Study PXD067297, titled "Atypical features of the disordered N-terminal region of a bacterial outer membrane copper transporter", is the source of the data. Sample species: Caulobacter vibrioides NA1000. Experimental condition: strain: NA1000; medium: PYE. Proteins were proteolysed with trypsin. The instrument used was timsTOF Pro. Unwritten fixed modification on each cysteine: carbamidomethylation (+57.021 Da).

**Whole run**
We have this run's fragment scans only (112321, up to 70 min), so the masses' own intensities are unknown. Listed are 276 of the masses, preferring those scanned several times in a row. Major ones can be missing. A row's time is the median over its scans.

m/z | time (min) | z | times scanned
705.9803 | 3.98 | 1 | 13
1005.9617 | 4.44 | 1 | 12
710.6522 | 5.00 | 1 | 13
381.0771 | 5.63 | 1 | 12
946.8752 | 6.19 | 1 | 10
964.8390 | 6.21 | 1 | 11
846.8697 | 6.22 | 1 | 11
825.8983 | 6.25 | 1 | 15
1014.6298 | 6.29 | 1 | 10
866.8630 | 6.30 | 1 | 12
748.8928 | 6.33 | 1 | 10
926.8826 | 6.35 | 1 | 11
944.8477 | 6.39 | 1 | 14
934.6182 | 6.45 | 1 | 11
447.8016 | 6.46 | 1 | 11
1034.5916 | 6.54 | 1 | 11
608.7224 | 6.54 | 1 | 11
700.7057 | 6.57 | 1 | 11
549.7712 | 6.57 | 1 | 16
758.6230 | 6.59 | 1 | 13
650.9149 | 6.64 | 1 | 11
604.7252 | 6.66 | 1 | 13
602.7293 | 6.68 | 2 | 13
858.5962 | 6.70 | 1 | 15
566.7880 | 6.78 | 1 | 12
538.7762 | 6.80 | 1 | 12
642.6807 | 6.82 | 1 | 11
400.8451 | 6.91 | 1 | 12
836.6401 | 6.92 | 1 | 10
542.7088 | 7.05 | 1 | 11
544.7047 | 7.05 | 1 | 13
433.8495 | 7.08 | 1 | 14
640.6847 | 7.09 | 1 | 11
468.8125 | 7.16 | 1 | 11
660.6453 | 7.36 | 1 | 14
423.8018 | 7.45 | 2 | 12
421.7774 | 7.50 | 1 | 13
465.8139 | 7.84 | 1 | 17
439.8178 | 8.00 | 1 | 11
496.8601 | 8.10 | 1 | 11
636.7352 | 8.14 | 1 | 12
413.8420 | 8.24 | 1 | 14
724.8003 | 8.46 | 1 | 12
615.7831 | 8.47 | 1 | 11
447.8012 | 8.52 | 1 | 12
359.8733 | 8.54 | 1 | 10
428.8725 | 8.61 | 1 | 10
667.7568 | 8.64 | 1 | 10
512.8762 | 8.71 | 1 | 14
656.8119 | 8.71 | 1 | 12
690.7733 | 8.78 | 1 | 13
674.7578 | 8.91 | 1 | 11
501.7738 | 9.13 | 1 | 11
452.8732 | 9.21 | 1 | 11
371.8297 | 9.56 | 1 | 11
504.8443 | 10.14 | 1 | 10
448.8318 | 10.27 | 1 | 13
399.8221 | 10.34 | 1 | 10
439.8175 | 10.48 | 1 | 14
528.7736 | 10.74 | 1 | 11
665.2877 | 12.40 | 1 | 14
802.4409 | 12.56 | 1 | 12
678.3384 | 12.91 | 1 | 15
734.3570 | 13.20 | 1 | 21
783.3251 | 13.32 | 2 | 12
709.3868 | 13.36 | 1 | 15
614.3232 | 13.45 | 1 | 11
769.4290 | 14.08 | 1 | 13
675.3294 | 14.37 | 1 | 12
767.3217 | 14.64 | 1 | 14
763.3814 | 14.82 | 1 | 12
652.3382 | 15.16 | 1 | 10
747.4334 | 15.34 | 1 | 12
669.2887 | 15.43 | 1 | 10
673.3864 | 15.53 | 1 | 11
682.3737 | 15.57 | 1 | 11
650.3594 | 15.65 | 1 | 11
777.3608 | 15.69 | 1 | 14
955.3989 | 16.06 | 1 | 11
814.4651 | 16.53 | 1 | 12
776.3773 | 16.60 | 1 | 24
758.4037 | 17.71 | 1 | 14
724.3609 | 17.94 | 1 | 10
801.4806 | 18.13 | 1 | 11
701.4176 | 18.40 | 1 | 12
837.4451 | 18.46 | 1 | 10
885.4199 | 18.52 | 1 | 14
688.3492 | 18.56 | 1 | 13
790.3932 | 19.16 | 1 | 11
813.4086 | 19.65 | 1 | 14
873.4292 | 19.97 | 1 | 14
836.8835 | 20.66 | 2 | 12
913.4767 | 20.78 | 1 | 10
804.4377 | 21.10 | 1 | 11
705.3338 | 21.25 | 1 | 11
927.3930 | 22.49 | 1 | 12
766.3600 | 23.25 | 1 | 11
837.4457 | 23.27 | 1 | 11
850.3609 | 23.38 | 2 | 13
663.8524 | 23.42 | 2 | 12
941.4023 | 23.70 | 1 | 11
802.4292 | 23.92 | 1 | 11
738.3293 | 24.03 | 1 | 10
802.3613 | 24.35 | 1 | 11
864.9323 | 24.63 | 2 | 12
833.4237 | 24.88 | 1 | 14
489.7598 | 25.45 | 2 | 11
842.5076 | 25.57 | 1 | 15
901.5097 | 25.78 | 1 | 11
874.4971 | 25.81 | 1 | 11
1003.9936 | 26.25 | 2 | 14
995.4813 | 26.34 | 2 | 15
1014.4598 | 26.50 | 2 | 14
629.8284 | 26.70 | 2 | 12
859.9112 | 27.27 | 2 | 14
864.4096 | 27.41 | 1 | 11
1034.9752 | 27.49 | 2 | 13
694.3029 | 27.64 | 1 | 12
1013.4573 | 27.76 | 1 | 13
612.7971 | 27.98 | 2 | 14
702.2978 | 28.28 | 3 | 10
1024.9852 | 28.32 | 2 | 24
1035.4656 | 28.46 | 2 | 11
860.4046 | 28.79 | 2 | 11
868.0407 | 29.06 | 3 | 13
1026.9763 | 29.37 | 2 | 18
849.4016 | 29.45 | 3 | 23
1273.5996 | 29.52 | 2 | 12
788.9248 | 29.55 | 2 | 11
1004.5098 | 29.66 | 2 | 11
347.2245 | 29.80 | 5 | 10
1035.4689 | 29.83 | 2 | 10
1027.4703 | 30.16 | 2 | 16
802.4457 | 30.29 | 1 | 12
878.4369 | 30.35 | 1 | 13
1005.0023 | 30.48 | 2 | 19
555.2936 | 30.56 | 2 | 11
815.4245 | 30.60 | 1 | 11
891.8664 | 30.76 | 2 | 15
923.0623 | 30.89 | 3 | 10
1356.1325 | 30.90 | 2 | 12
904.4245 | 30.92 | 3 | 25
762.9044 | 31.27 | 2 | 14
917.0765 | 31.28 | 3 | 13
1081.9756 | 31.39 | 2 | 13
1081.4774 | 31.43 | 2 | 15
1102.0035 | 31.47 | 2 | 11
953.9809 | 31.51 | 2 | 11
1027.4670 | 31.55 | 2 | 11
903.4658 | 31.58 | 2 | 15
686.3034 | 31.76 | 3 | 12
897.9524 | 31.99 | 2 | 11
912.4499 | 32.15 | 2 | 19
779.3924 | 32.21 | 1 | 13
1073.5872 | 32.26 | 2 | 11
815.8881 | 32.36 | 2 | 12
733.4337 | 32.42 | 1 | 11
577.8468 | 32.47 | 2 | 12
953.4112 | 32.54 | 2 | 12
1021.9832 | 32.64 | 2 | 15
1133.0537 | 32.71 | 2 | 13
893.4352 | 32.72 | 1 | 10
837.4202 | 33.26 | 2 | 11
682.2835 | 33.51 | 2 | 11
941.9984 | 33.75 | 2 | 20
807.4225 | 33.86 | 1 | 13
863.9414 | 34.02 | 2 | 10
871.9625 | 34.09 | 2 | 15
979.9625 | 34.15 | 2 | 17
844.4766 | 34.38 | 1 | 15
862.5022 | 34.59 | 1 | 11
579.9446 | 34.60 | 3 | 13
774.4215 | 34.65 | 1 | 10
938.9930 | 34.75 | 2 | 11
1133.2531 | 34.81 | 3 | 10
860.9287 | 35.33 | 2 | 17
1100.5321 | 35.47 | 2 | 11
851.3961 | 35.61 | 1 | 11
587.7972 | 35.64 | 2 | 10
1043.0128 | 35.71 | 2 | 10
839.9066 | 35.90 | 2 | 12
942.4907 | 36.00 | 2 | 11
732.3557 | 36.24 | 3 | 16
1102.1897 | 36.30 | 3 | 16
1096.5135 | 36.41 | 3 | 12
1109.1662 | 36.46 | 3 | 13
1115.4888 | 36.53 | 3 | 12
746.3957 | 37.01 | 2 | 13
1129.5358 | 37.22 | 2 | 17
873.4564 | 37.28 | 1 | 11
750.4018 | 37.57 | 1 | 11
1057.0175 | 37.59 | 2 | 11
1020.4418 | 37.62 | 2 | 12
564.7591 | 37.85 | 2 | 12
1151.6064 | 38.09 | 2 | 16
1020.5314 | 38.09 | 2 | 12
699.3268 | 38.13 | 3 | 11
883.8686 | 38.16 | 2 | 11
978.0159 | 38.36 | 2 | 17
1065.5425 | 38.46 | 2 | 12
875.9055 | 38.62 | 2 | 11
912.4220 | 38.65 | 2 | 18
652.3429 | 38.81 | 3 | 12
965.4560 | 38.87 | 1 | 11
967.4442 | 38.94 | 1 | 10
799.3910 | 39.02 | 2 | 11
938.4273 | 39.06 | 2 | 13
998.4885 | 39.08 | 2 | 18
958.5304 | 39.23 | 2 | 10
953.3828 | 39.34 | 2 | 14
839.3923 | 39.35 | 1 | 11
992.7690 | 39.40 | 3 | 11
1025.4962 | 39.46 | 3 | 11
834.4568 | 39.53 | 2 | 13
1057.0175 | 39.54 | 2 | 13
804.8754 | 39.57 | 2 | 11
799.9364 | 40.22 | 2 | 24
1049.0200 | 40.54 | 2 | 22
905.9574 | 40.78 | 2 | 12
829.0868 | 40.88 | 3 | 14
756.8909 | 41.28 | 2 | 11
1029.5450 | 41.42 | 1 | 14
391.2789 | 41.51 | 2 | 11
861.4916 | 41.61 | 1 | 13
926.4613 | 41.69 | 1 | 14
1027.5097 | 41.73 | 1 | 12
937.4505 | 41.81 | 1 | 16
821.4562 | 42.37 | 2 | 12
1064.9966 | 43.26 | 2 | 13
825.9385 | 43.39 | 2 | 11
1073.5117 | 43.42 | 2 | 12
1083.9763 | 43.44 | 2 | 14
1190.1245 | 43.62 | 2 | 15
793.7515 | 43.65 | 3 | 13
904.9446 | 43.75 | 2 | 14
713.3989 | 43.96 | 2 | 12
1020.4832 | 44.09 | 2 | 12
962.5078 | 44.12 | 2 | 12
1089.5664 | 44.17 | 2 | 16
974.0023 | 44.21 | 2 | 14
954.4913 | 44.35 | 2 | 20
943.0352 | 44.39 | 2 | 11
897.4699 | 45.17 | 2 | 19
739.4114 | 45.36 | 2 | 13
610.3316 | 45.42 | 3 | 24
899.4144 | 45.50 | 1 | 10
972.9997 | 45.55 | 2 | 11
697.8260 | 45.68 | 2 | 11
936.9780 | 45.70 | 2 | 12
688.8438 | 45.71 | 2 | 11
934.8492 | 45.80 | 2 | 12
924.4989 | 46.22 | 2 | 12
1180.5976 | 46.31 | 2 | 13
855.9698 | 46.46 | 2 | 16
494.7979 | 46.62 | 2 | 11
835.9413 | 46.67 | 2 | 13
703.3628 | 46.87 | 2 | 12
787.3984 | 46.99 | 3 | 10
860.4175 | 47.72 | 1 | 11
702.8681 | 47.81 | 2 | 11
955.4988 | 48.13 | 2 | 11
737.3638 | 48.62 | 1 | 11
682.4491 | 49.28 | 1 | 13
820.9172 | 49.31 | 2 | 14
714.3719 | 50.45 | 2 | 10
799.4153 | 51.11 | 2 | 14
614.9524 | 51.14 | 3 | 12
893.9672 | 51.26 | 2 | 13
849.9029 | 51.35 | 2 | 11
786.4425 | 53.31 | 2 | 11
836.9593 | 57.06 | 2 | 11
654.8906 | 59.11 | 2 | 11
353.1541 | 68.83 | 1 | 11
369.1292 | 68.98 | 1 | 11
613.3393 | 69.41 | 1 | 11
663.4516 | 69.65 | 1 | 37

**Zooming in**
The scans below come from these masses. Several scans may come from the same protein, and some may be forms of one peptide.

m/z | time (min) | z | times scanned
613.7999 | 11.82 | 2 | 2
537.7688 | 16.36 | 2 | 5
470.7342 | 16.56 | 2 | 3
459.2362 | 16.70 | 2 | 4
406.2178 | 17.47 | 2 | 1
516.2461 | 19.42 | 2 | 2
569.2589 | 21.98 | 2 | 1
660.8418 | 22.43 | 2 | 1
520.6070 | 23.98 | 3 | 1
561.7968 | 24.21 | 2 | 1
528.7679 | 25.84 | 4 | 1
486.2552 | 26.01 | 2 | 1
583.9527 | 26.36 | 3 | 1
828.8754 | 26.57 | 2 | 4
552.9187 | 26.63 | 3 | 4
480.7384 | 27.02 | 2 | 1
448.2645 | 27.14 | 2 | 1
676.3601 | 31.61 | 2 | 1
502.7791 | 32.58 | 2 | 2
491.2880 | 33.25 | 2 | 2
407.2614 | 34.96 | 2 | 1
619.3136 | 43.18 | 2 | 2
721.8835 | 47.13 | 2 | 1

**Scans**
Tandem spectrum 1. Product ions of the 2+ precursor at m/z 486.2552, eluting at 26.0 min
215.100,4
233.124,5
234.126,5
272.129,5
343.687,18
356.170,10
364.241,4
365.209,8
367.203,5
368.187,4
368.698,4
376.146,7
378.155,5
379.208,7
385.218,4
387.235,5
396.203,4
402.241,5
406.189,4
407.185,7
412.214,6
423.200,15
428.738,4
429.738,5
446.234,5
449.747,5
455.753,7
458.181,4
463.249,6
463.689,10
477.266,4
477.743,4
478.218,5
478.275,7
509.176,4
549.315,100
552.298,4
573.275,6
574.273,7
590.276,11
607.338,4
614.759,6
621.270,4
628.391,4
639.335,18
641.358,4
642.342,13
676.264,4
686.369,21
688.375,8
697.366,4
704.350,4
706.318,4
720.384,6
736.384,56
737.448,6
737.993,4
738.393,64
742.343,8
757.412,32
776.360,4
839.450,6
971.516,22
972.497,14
Candidate peptides:
* DVAHFLNR | 99%
Protein: site-specific DNA-methyltransferase (adenine-specific) (CCNA_00869, A0A0H3C6H9)
Peak identities: 215.100 b2, 272.129 y2-NH3, 343.687 y5++, 356.170 int(AHF), 379.208 y6++, 385.218 y3-NH3, 402.241 y3, 423.200 b4, 428.738 y7++, 477.743 precursor-NH3++, 549.315 y4, 686.369 y5, 757.412 y6, 839.450 y7-NH3

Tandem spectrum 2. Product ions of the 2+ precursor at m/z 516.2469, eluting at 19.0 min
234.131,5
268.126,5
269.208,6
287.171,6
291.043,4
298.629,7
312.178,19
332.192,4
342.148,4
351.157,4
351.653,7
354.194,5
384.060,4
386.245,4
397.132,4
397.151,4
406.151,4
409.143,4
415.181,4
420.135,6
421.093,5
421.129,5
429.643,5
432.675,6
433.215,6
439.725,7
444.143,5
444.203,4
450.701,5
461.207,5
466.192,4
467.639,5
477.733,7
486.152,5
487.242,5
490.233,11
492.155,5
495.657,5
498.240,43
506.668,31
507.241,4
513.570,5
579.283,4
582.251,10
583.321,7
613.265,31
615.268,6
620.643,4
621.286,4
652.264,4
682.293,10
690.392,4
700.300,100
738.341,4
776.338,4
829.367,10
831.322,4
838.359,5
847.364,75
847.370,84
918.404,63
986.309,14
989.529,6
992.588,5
Candidate peptides:
* LAFSDGEHR | 99%
Protein: EcsC family protein (CCNA_01786, A0A0H3CAB3)
Peak identities: 298.629 y5-NH3++, 312.178 y2, 332.192 b3, 415.181 y7-H2O++, 450.701 y8-H2O++, 498.240 y4, 507.241 precursor-H2O++, 613.265 y5, 682.293 y6-H2O, 700.300 y6, 829.367 y7-H2O, 847.370 y7, 918.404 y8

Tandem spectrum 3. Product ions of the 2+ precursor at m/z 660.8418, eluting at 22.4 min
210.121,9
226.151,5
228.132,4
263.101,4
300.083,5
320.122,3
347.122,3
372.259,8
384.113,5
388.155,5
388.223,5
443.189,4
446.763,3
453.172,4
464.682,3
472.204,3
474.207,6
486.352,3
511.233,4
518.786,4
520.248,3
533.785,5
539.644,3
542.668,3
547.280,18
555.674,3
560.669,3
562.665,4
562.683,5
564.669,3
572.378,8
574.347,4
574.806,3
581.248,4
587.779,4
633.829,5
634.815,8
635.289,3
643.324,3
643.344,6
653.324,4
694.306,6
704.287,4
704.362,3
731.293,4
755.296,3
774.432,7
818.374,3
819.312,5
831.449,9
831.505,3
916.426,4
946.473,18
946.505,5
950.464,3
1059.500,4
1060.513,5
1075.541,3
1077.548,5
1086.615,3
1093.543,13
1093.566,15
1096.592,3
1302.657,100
Candidate peptides:
* QVFDGSDSLKPK | 99%
Protein: site-specific DNA-methyltransferase (adenine-specific) (CCNA_00869, A0A0H3C6H9)
Peak identities: 210.121 b2-H2O, 228.132 b2, 320.122 int(FDG), 372.259 y3, 547.280 y10++, 572.378 y5, 587.779 b11++, 731.293 b7-H2O, 774.432 y7, 819.312 b8-NH3, 831.449 y8, 946.473 y9, 1059.500 b10-H2O, 1075.541 y10-H2O, 1093.543 y10

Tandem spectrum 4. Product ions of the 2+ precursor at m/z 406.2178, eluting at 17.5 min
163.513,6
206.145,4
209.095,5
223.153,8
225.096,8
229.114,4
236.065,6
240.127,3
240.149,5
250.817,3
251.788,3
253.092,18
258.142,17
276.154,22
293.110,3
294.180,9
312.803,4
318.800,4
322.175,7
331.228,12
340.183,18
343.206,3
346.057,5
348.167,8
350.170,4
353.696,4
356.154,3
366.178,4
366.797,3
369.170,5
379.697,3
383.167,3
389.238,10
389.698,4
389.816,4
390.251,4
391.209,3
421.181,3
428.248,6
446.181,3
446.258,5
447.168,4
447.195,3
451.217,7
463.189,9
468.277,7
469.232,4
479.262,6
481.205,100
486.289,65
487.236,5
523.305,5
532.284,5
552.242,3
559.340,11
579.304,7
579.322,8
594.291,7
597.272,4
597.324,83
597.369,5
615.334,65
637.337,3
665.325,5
Candidate peptides:
* DHIDLAK | 95%
Protein: EcsC family protein (CCNA_01786, A0A0H3CAB3)
Peak identities: 225.096 a2, 253.092 b2, 331.228 y3, 348.167 b3-H2O, 366.178 b3, 428.248 y4-H2O, 446.258 y4, 463.189 b4-H2O, 479.262 int(HIDL), 481.205 b4, 559.340 y5, 594.291 b5, 665.325 b6

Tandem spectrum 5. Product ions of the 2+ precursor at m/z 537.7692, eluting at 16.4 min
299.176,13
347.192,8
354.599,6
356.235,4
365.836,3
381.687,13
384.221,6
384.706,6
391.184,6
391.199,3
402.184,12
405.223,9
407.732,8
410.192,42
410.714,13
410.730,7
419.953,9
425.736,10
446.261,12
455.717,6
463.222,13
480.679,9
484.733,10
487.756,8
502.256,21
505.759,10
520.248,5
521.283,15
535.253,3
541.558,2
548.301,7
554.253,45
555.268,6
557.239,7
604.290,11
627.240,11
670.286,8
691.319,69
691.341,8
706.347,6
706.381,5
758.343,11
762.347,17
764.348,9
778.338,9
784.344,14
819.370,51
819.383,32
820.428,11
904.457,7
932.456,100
Candidate peptides:
* AALGAHYTDR | 99%
Protein: site-specific DNA-methyltransferase (adenine-specific) (CCNA_00869, A0A0H3C6H9)
Peak identities: 381.687 y6++, 384.221 b5, 391.199 y3, 410.192 y7++, 502.256 y9++, 521.283 b6, 554.253 y4, 691.319 y5, 762.347 y6, 819.370 y7, 932.456 y8

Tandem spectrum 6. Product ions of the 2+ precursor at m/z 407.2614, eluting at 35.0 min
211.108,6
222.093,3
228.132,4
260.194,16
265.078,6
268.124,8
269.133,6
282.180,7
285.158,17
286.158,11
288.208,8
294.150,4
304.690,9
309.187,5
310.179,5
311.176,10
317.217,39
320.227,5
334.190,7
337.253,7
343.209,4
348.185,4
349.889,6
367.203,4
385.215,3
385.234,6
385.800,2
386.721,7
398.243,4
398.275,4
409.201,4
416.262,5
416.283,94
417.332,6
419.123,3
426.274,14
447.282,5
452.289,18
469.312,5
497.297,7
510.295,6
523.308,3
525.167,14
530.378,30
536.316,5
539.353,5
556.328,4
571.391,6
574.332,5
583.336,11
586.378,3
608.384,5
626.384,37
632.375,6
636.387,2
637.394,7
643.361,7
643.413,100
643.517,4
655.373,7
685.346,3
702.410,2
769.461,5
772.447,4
Candidate peptides:
* GLNLVGLK | 98%
Protein: Acyl-[acyl-carrier-protein]--UDP-N-acetylglucosamine O-acyltransferase (lpxA, B8GWR1)
Peak identities: 228.132 int(LN), 260.194 y2, 285.158 b3, 317.217 y3, 398.243 b4, 398.275 y4-H2O, 416.283 y4, 536.316 b6-H2O, 626.384 y6-NH3, 643.413 y6

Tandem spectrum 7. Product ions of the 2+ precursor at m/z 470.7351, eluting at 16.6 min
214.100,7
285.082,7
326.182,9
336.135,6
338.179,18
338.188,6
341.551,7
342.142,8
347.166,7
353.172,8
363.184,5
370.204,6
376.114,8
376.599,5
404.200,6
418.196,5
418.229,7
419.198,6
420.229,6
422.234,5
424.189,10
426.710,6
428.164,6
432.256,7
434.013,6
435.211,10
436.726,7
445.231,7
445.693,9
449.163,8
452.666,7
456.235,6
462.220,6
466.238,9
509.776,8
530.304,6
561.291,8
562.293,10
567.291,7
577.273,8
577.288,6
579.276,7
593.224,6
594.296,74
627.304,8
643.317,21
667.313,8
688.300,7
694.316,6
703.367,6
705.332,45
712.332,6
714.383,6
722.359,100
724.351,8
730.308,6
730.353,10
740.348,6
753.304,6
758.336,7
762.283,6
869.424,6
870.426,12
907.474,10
Candidate peptides:
* AFQQQYR | 95%
Protein: EcsC family protein (CCNA_01786, A0A0H3CAB3)
Peak identities: 338.179 y2, 347.166 b3, 353.172 y5-NH3++, 426.710 y6-NH3++, 435.211 y6++, 462.220 precursor-NH3++, 466.238 y3, 577.273 y4-NH3, 594.296 y4, 705.332 y5-NH3, 722.359 y5, 869.424 y6

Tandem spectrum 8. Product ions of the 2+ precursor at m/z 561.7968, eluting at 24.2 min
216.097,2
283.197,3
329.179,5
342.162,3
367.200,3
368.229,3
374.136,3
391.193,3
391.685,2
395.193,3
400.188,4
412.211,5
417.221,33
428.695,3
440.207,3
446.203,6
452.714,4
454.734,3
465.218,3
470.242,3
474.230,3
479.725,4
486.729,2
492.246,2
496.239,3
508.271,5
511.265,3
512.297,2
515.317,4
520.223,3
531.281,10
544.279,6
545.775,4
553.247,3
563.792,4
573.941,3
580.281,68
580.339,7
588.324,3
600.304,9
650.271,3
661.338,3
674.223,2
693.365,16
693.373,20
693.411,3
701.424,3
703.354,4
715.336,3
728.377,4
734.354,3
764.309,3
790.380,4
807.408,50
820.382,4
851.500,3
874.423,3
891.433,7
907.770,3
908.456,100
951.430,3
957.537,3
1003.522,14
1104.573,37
Candidate peptides:
* TLTNLYNQR | 99%
Protein: site-specific DNA-methyltransferase (adenine-specific) (CCNA_00869, A0A0H3C6H9)
Peak identities: 216.097 int(TN), 329.179 int(LTN), 391.193 int(NLY), 400.188 y3-NH3, 417.221 y3, 454.734 y7++, 492.246 int(TNLY), 580.281 y4, 693.365 y5, 790.380 y6-NH3, 807.408 y6, 891.433 y7-NH3, 908.456 y7, 1003.522 y8-H2O

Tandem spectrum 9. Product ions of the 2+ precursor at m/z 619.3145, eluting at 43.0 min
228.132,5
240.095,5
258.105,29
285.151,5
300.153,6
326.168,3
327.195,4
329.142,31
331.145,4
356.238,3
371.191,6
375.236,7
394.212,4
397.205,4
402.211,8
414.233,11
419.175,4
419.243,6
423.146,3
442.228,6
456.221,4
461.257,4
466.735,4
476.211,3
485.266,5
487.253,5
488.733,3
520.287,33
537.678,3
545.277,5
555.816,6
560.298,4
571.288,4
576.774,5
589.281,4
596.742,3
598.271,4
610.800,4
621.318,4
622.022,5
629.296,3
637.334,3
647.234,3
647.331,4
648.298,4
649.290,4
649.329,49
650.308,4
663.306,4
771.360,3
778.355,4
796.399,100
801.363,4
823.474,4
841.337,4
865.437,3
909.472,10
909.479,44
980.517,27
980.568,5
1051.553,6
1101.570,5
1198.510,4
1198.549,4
Candidate peptides:
* ADAALFETPFR | 99%
Protein: site-specific DNA-methyltransferase (adenine-specific) (CCNA_00869, A0A0H3C6H9)
Peak identities: 240.095 b3-H2O, 258.105 b3, 329.142 b4, 371.191 int(DAAL), 402.211 y3-NH3, 414.233 a5, 419.243 y3, 442.228 b5, 520.287 y4, 571.288 b6-H2O, 610.800 precursor-NH3++, 649.329 y5, 796.399 y6, 909.479 y7, 980.517 y8, 1051.553 y9

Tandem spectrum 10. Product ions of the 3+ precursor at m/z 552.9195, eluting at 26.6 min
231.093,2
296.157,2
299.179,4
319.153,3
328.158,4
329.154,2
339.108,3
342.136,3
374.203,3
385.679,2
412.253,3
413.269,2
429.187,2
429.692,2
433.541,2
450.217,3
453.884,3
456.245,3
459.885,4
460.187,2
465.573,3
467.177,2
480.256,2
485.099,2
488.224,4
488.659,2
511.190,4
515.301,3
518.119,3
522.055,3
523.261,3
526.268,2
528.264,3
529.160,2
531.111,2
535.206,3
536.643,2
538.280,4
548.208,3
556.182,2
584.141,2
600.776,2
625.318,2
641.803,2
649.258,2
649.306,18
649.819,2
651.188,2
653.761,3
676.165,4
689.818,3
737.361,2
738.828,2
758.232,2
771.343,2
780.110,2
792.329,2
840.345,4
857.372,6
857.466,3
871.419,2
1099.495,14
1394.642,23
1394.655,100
Candidate peptides:
* FDPPTELSDEDHVR | 99%
Protein: Uncharacterized protein (CC_3490, Q9A2R6)
Peak identities: 296.157 int(PPT), 319.153 y5-H2O++, 328.158 y5++, 385.679 y6++, 429.187 y7++, 526.268 y4, 528.264 int(PTELS), 600.776 y10++, 625.318 int(PPTELS), 649.306 y11++, 840.345 y7-NH3, 857.372 y7, 1099.495 y9, 1394.655 y12

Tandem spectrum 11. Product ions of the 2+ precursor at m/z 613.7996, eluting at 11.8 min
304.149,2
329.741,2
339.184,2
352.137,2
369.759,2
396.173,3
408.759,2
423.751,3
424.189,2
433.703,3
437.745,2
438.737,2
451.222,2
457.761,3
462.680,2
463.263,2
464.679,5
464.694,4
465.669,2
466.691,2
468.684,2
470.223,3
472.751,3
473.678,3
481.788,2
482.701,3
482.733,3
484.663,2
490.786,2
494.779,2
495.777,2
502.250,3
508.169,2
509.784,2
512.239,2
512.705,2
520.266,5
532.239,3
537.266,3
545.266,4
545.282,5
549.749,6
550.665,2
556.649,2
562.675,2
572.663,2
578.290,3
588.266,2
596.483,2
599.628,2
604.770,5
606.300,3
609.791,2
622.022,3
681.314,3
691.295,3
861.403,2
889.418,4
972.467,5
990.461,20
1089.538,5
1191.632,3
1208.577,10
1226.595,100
Candidate peptides:
* HVTMHTGTASGK | 80%
* something unlisted | 20%
Protein: Acyl-[acyl-carrier-protein]--UDP-N-acetylglucosamine O-acyltransferase (lpxA, B8GWR1), if the peptide is right
Peak identities: 512.239 b10++, 520.266 y6, 545.266 y11++, 588.266 b5-H2O, 889.418 y9, 972.467 y10-H2O, 990.461 y10, 1089.538 y11, 1226.595 precursor

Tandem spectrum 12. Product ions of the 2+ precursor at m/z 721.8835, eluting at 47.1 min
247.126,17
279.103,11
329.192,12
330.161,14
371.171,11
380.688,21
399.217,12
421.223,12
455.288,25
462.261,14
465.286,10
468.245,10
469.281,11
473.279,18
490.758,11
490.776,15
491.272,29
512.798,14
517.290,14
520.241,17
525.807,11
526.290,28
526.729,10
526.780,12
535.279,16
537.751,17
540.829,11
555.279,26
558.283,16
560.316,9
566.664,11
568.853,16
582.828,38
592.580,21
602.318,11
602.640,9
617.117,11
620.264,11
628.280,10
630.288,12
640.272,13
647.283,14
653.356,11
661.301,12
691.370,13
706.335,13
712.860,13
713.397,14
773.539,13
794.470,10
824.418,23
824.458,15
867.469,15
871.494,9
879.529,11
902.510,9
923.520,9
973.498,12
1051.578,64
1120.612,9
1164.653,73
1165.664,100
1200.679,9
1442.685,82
Candidate peptides:
* KVLDPIADAGALME | 25%
* something unlisted | 75%
Protein: site-specific DNA-methyltransferase (adenine-specific) (CCNA_00869, A0A0H3C6H9), if the peptide is right
Peak identities: 279.103 y2, 462.261 b9++, 468.245 int(PIADA), 490.776 b10++, 517.290 b11-H2O++, 520.241 y5, 526.290 b11++, 582.828 b12++, 923.520 b9, 1051.578 b11, 1164.653 b12, 1165.664 b12 M+1

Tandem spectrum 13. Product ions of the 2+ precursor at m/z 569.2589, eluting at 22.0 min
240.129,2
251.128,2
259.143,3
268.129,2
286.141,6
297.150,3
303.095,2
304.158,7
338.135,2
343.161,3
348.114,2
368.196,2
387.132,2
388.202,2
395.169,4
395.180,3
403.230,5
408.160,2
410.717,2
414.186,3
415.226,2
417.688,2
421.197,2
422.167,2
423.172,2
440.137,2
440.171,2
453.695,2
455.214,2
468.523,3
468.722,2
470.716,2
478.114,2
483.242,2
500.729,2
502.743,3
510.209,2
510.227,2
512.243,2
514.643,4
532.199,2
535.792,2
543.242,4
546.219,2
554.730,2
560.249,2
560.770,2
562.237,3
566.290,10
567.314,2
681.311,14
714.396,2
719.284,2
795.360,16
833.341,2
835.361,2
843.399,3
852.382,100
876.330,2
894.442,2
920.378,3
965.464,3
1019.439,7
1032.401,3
Candidate peptides:
* DGLGNDYVER | 99%
Protein: site-specific DNA-methyltransferase (adenine-specific) (CCNA_00869, A0A0H3C6H9)
Peak identities: 268.129 b3-H2O, 286.141 b3, 304.158 y2, 343.161 b4, 403.230 y3, 417.688 y7-H2O++, 440.171 b5-NH3, 483.242 y8++, 502.743 y9-H2O++, 560.249 precursor-H2O++, 566.290 y4, 681.311 y5, 795.360 y6, 835.361 y7-NH3, 852.382 y7, 965.464 y8

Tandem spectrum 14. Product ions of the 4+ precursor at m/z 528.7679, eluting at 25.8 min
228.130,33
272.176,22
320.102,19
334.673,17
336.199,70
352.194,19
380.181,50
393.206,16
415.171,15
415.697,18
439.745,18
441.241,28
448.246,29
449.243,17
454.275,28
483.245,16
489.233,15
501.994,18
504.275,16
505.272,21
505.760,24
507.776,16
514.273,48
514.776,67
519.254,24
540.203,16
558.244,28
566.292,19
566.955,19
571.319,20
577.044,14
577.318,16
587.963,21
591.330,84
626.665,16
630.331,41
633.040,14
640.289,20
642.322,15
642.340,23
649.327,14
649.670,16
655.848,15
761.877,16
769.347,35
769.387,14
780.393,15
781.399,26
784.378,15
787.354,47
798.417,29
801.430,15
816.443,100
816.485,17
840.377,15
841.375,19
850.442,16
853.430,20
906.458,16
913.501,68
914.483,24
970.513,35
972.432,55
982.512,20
Candidate peptides:
* GCVVHSFANLGGPPQHLGHK | 99%
Protein: Acyl-[acyl-carrier-protein]--UDP-N-acetylglucosamine O-acyltransferase (lpxA, B8GWR1)
Peak identities: 336.199 int(VVH), 454.275 y4, 505.760 y10-NH3++, 514.273 y10++, 566.292 y16+++, 591.330 y5, 630.331 int(PPQHLG), 640.289 b6, 769.347 b7-H2O, 780.393 y15++, 787.354 b7, 816.443 y7, 840.377 b8-H2O, 913.501 y8, 970.513 y9, 972.432 b9

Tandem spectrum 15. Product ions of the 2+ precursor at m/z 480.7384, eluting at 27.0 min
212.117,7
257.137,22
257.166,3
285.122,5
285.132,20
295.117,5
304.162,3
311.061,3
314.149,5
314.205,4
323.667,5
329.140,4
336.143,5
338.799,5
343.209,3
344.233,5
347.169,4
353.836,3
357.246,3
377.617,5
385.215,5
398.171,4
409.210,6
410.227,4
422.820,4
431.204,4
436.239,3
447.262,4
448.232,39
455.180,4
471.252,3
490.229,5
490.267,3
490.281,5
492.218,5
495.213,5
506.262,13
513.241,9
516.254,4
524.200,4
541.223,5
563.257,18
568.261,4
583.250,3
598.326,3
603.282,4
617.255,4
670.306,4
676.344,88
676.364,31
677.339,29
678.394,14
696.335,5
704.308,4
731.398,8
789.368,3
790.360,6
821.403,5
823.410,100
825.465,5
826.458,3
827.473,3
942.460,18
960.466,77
Candidate peptides:
* HFLDLCR | 90%
Protein: site-specific DNA-methyltransferase (adenine-specific) (CCNA_00869, A0A0H3C6H9)
Peak identities: 257.137 a2, 285.132 b2, 431.204 y3-NH3, 448.232 y3, 513.241 b4, 563.257 y4, 676.344 y5, 823.410 y6, 960.466 precursor

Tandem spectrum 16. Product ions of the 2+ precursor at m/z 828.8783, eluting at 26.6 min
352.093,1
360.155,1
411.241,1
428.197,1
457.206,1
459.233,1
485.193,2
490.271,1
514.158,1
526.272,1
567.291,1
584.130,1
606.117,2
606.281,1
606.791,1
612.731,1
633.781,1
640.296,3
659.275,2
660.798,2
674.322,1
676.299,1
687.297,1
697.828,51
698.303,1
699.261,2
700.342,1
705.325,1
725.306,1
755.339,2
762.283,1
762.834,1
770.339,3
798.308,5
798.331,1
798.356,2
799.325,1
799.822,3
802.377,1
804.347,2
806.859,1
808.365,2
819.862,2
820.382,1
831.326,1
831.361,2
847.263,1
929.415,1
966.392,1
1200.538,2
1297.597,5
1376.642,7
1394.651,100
Candidate peptides:
* FDPPTELSDEDHVR | 99%
Protein: Uncharacterized protein (CC_3490, Q9A2R6)
Peak identities: 360.155 b3, 411.241 y3, 457.206 b4, 526.272 y4, 640.296 y11-H2O++, 687.297 b6, 697.828 y12++, 755.339 y13++, 770.339 y6, 819.862 precursor-H2O++, 1200.538 y10, 1297.597 y11, 1376.642 y12-H2O, 1394.651 y12

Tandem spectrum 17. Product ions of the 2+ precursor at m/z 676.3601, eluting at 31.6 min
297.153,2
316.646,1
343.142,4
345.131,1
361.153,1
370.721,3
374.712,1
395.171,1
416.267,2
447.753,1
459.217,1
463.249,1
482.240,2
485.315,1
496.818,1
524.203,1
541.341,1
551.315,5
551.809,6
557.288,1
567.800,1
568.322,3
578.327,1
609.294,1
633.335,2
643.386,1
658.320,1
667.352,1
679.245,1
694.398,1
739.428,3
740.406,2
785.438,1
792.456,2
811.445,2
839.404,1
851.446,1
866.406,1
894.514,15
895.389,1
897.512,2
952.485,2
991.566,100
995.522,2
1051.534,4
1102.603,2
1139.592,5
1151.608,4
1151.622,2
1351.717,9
Candidate peptides:
* MTQPPGPLNGLAR | 85%
* something unlisted | 15%
Protein: EcsC family protein (CCNA_01786, A0A0H3CAB3)
Peak identities: 343.142 b3-H2O, 361.153 b3, 370.721 y7++, 416.267 y4, 551.809 y11-NH3++, 643.386 y6, 667.352 precursor-H2O++, 894.514 y9, 991.566 y10, 1102.603 y11-NH3, 1351.717 precursor

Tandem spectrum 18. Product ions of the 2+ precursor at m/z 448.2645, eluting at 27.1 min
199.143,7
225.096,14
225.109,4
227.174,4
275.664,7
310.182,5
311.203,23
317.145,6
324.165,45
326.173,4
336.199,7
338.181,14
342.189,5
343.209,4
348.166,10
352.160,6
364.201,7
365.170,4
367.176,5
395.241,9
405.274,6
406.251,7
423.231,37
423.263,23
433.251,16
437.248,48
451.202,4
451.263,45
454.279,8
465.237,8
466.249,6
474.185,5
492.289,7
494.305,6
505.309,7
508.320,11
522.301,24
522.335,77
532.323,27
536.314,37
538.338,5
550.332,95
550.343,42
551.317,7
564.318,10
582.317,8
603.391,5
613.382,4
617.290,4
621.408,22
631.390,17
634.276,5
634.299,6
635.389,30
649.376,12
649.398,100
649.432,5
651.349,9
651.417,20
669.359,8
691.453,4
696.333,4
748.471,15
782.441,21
Candidate peptides:
* LLSHVVVE | 99%
Protein: Acyl-[acyl-carrier-protein]--UDP-N-acetylglucosamine O-acyltransferase (lpxA, B8GWR1)
Peak identities: 227.174 b2, 275.664 b5++, 324.165 int(SHV), 326.173 y6-H2O++, 336.199 int(HVV), 338.181 int(LSH), 423.231 int(SHVV), 433.251 b4-H2O, 437.248 int(LSHV), 451.263 b4, 522.335 a5, 532.323 b5-H2O, 550.332 b5, 564.318 y5-H2O, 582.317 y5, 621.408 a6, 631.390 b6-H2O, 649.398 b6, 651.349 y6-H2O, 669.359 y6, 748.471 b7, 782.441 y7

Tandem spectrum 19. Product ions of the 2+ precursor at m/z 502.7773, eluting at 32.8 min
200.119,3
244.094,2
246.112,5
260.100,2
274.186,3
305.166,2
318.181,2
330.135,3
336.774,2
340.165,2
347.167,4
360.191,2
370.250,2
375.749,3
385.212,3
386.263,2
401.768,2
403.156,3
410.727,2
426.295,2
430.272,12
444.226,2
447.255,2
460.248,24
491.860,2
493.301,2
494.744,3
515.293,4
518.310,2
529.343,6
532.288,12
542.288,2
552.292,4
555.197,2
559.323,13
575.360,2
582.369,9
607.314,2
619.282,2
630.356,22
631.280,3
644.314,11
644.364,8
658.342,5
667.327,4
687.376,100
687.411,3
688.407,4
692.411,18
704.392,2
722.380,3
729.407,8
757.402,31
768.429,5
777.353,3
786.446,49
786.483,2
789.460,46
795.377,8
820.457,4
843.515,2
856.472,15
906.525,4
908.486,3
Candidate peptides:
* AFVGAVLGDR | 99%
Protein: D,D-heptose 1,7-bisphosphate phosphatase (CCNA_03731, A0A0H3CCB7)
Peak identities: 318.181 b3, 347.167 y3, 385.212 y8-NH3++, 460.248 y4, 542.288 y5-NH3, 559.323 y5, 630.356 y6, 687.376 y7, 768.429 y8-H2O, 786.446 y8

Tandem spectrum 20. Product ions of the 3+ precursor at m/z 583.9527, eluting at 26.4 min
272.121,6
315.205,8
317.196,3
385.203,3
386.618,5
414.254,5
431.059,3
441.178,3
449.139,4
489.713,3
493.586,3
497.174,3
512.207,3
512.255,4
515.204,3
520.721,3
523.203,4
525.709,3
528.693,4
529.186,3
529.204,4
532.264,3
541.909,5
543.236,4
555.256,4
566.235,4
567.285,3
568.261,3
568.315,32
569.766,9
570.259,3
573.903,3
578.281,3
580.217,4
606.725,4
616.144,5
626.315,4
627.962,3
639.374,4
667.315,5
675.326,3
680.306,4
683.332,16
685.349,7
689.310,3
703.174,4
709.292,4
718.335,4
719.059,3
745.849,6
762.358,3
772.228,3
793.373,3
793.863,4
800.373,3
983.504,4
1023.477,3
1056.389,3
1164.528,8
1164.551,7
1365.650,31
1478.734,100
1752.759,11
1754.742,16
Candidate peptides:
* DGVLNIDHGYVHDPAK | 90%
Protein: D,D-heptose 1,7-bisphosphate phosphatase (CCNA_03731, A0A0H3CCB7)
Peak identities: 272.121 b3, 315.205 y3, 385.203 b4, 493.586 y13+++, 512.255 y9++, 567.285 y5, 569.766 y10++, 578.281 precursor-NH3+++, 626.315 y11++, 683.332 y12++, 718.335 b13++, 793.373 b15-H2O++, 793.863 b15-NH3++, 1365.650 y12, 1478.734 y13

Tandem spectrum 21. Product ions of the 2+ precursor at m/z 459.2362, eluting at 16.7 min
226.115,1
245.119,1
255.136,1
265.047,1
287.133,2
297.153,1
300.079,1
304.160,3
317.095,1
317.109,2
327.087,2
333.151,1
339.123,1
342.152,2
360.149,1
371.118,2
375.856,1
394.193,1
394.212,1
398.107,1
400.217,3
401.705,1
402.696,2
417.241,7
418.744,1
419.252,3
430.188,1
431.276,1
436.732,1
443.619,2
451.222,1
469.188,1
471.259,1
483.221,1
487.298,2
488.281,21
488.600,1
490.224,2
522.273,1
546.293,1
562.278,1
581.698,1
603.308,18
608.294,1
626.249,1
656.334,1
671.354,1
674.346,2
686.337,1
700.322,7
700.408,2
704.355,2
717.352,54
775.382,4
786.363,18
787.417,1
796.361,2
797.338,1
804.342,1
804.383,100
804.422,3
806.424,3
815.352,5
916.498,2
Candidate peptides:
* ISNDAIER | 99%
Protein: TetR-family transcriptional regulator (CCNA_01248, A0A0H3C8Z6)
Peak identities: 287.133 y2-NH3, 297.153 b3-H2O, 304.160 y2, 317.109 int(SND), 400.217 y3-NH3, 402.696 y7++, 417.241 y3, 430.188 b4, 471.259 y4-NH3, 483.221 b5-H2O, 488.281 y4, 603.308 y5, 700.322 y6-NH3, 717.352 y6, 804.383 y7

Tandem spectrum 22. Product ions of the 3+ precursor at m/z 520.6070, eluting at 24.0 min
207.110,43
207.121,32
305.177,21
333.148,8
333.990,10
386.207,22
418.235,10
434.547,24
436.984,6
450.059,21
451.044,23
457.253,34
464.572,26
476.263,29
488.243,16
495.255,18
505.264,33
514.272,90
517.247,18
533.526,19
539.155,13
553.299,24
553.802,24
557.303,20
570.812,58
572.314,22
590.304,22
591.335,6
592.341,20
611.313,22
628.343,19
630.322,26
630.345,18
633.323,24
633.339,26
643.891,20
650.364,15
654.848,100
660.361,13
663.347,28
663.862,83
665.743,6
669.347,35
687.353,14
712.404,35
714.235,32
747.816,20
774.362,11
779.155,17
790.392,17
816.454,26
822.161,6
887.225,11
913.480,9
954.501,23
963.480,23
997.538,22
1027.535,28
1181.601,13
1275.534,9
Relative to scan 14, this peptide measures about 552.24 Da lighter. Recurring here: scan 14's y5, y7 and y10++.
Candidate peptides:
* SFANLGGPPQHLGHK | 99%
Protein: Acyl-[acyl-carrier-protein]--UDP-N-acetylglucosamine O-acyltransferase (lpxA, B8GWR1)
Peak identities: 207.110 a2, 457.253 y8++, 476.263 int(PQHL), 514.272 y10++, 570.812 y11++, 590.304 b6, 591.335 y5, 630.322 b13-NH3++, 654.848 y13-NH3++, 663.347 y13++, 816.454 y7, 1027.535 y10

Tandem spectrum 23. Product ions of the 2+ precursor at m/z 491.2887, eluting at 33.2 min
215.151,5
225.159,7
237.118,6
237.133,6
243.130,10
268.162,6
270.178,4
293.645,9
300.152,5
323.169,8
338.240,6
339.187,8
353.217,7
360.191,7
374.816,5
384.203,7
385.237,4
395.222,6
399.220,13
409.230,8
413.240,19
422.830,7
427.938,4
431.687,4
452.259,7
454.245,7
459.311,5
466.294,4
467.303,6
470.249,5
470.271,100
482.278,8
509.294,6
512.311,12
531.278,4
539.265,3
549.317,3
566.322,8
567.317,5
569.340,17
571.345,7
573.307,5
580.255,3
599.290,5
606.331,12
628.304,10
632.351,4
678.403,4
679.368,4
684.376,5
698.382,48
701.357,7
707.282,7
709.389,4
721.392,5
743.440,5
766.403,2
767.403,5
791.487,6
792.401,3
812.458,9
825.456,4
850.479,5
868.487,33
Candidate peptides:
* LGLEVPTPR | 99%
Protein: site-specific DNA-methyltransferase (adenine-specific) (CCNA_00869, A0A0H3C6H9)
Peak identities: 399.220 int(GLEV), 413.240 b4, 452.259 y4-H2O, 470.271 y4, 512.311 b5, 569.340 y5, 698.382 y6, 850.479 y8-H2O, 868.487 y8

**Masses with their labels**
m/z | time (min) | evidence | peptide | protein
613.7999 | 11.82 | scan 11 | HVTMHTGTASGK (uncertain) | lpxA, if the peptide is right
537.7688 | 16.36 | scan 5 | AALGAHYTDR | site-specific DNA-methyltransferase (adenine-specific) (A0A0H3C6H9)
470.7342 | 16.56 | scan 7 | AFQQQYR | EcsC family protein (A0A0H3CAB3)
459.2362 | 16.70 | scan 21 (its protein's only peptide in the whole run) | ISNDAIER | TetR-family transcriptional regulator (A0A0H3C8Z6) (rests on one peptide)
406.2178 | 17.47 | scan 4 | DHIDLAK | EcsC family protein (A0A0H3CAB3)
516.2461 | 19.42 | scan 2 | LAFSDGEHR | EcsC family protein (A0A0H3CAB3)
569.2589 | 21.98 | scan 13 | DGLGNDYVER | site-specific DNA-methyltransferase (adenine-specific) (A0A0H3C6H9)
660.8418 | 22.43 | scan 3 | QVFDGSDSLKPK | site-specific DNA-methyltransferase (adenine-specific) (A0A0H3C6H9)
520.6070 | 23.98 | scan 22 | SFANLGGPPQHLGHK | lpxA
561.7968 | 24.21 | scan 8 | TLTNLYNQR | site-specific DNA-methyltransferase (adenine-specific) (A0A0H3C6H9)
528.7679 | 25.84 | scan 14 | GCVVHSFANLGGPPQHLGHK | lpxA
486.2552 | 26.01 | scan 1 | DVAHFLNR | site-specific DNA-methyltransferase (adenine-specific) (A0A0H3C6H9)
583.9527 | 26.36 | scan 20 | DGVLNIDHGYVHDPAK | D,D-heptose 1,7-bisphosphate phosphatase (A0A0H3CCB7)
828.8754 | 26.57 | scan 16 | FDPPTELSDEDHVR | Uncharacterized protein (Q9A2R6)
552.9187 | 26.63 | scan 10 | FDPPTELSDEDHVR | Uncharacterized protein (Q9A2R6)
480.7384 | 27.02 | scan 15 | HFLDLCR | site-specific DNA-methyltransferase (adenine-specific) (A0A0H3C6H9)
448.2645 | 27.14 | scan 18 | LLSHVVVE | lpxA
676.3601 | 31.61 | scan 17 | MTQPPGPLNGLAR | EcsC family protein (A0A0H3CAB3)
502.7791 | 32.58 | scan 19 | AFVGAVLGDR | D,D-heptose 1,7-bisphosphate phosphatase (A0A0H3CCB7)
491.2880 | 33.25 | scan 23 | LGLEVPTPR | site-specific DNA-methyltransferase (adenine-specific) (A0A0H3C6H9)
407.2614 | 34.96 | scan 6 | GLNLVGLK | lpxA
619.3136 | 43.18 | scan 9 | ADAALFETPFR | site-specific DNA-methyltransferase (adenine-specific) (A0A0H3C6H9)
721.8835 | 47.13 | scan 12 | KVLDPIADAGALME (only a guess) | site-specific DNA-methyltransferase (adenine-specific) (A0A0H3C6H9), if the peptide is right

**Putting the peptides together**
- Scans 1, 3, 5, 8, 9, 13, 15 and 23: 8 peptides of site-specific DNA-methyltransferase (adenine-specific) (CCNA_00869, A0A0H3C6H9). These scans cover residues 24-30, 142-153, 183-190, 301-310, 441-449, 535-544, 733-743 and 931-939 of its 985 residues. Scan 12 may belong here too.
- Scans 2, 4, 7 and 17: 4 peptides of EcsC family protein (CCNA_01786, A0A0H3CAB3). These scans cover residues 14-26, 146-154 and 180-193 of its 246 residues.
- Scans 6, 14, 18 and 22: 4 peptides of Acyl-[acyl-carrier-protein]--UDP-N-acetylglucosamine O-acyltransferase (lpxA, B8GWR1). These scans cover residues 39-46, 54-73 and 191-198 of its 263 residues. Scan 11 may belong here too.
- Scans 19 and 20: 2 peptides of D,D-heptose 1,7-bisphosphate phosphatase (CCNA_03731, A0A0H3CCB7). These scans cover residues 18-33 and 167-176 of its 181 residues.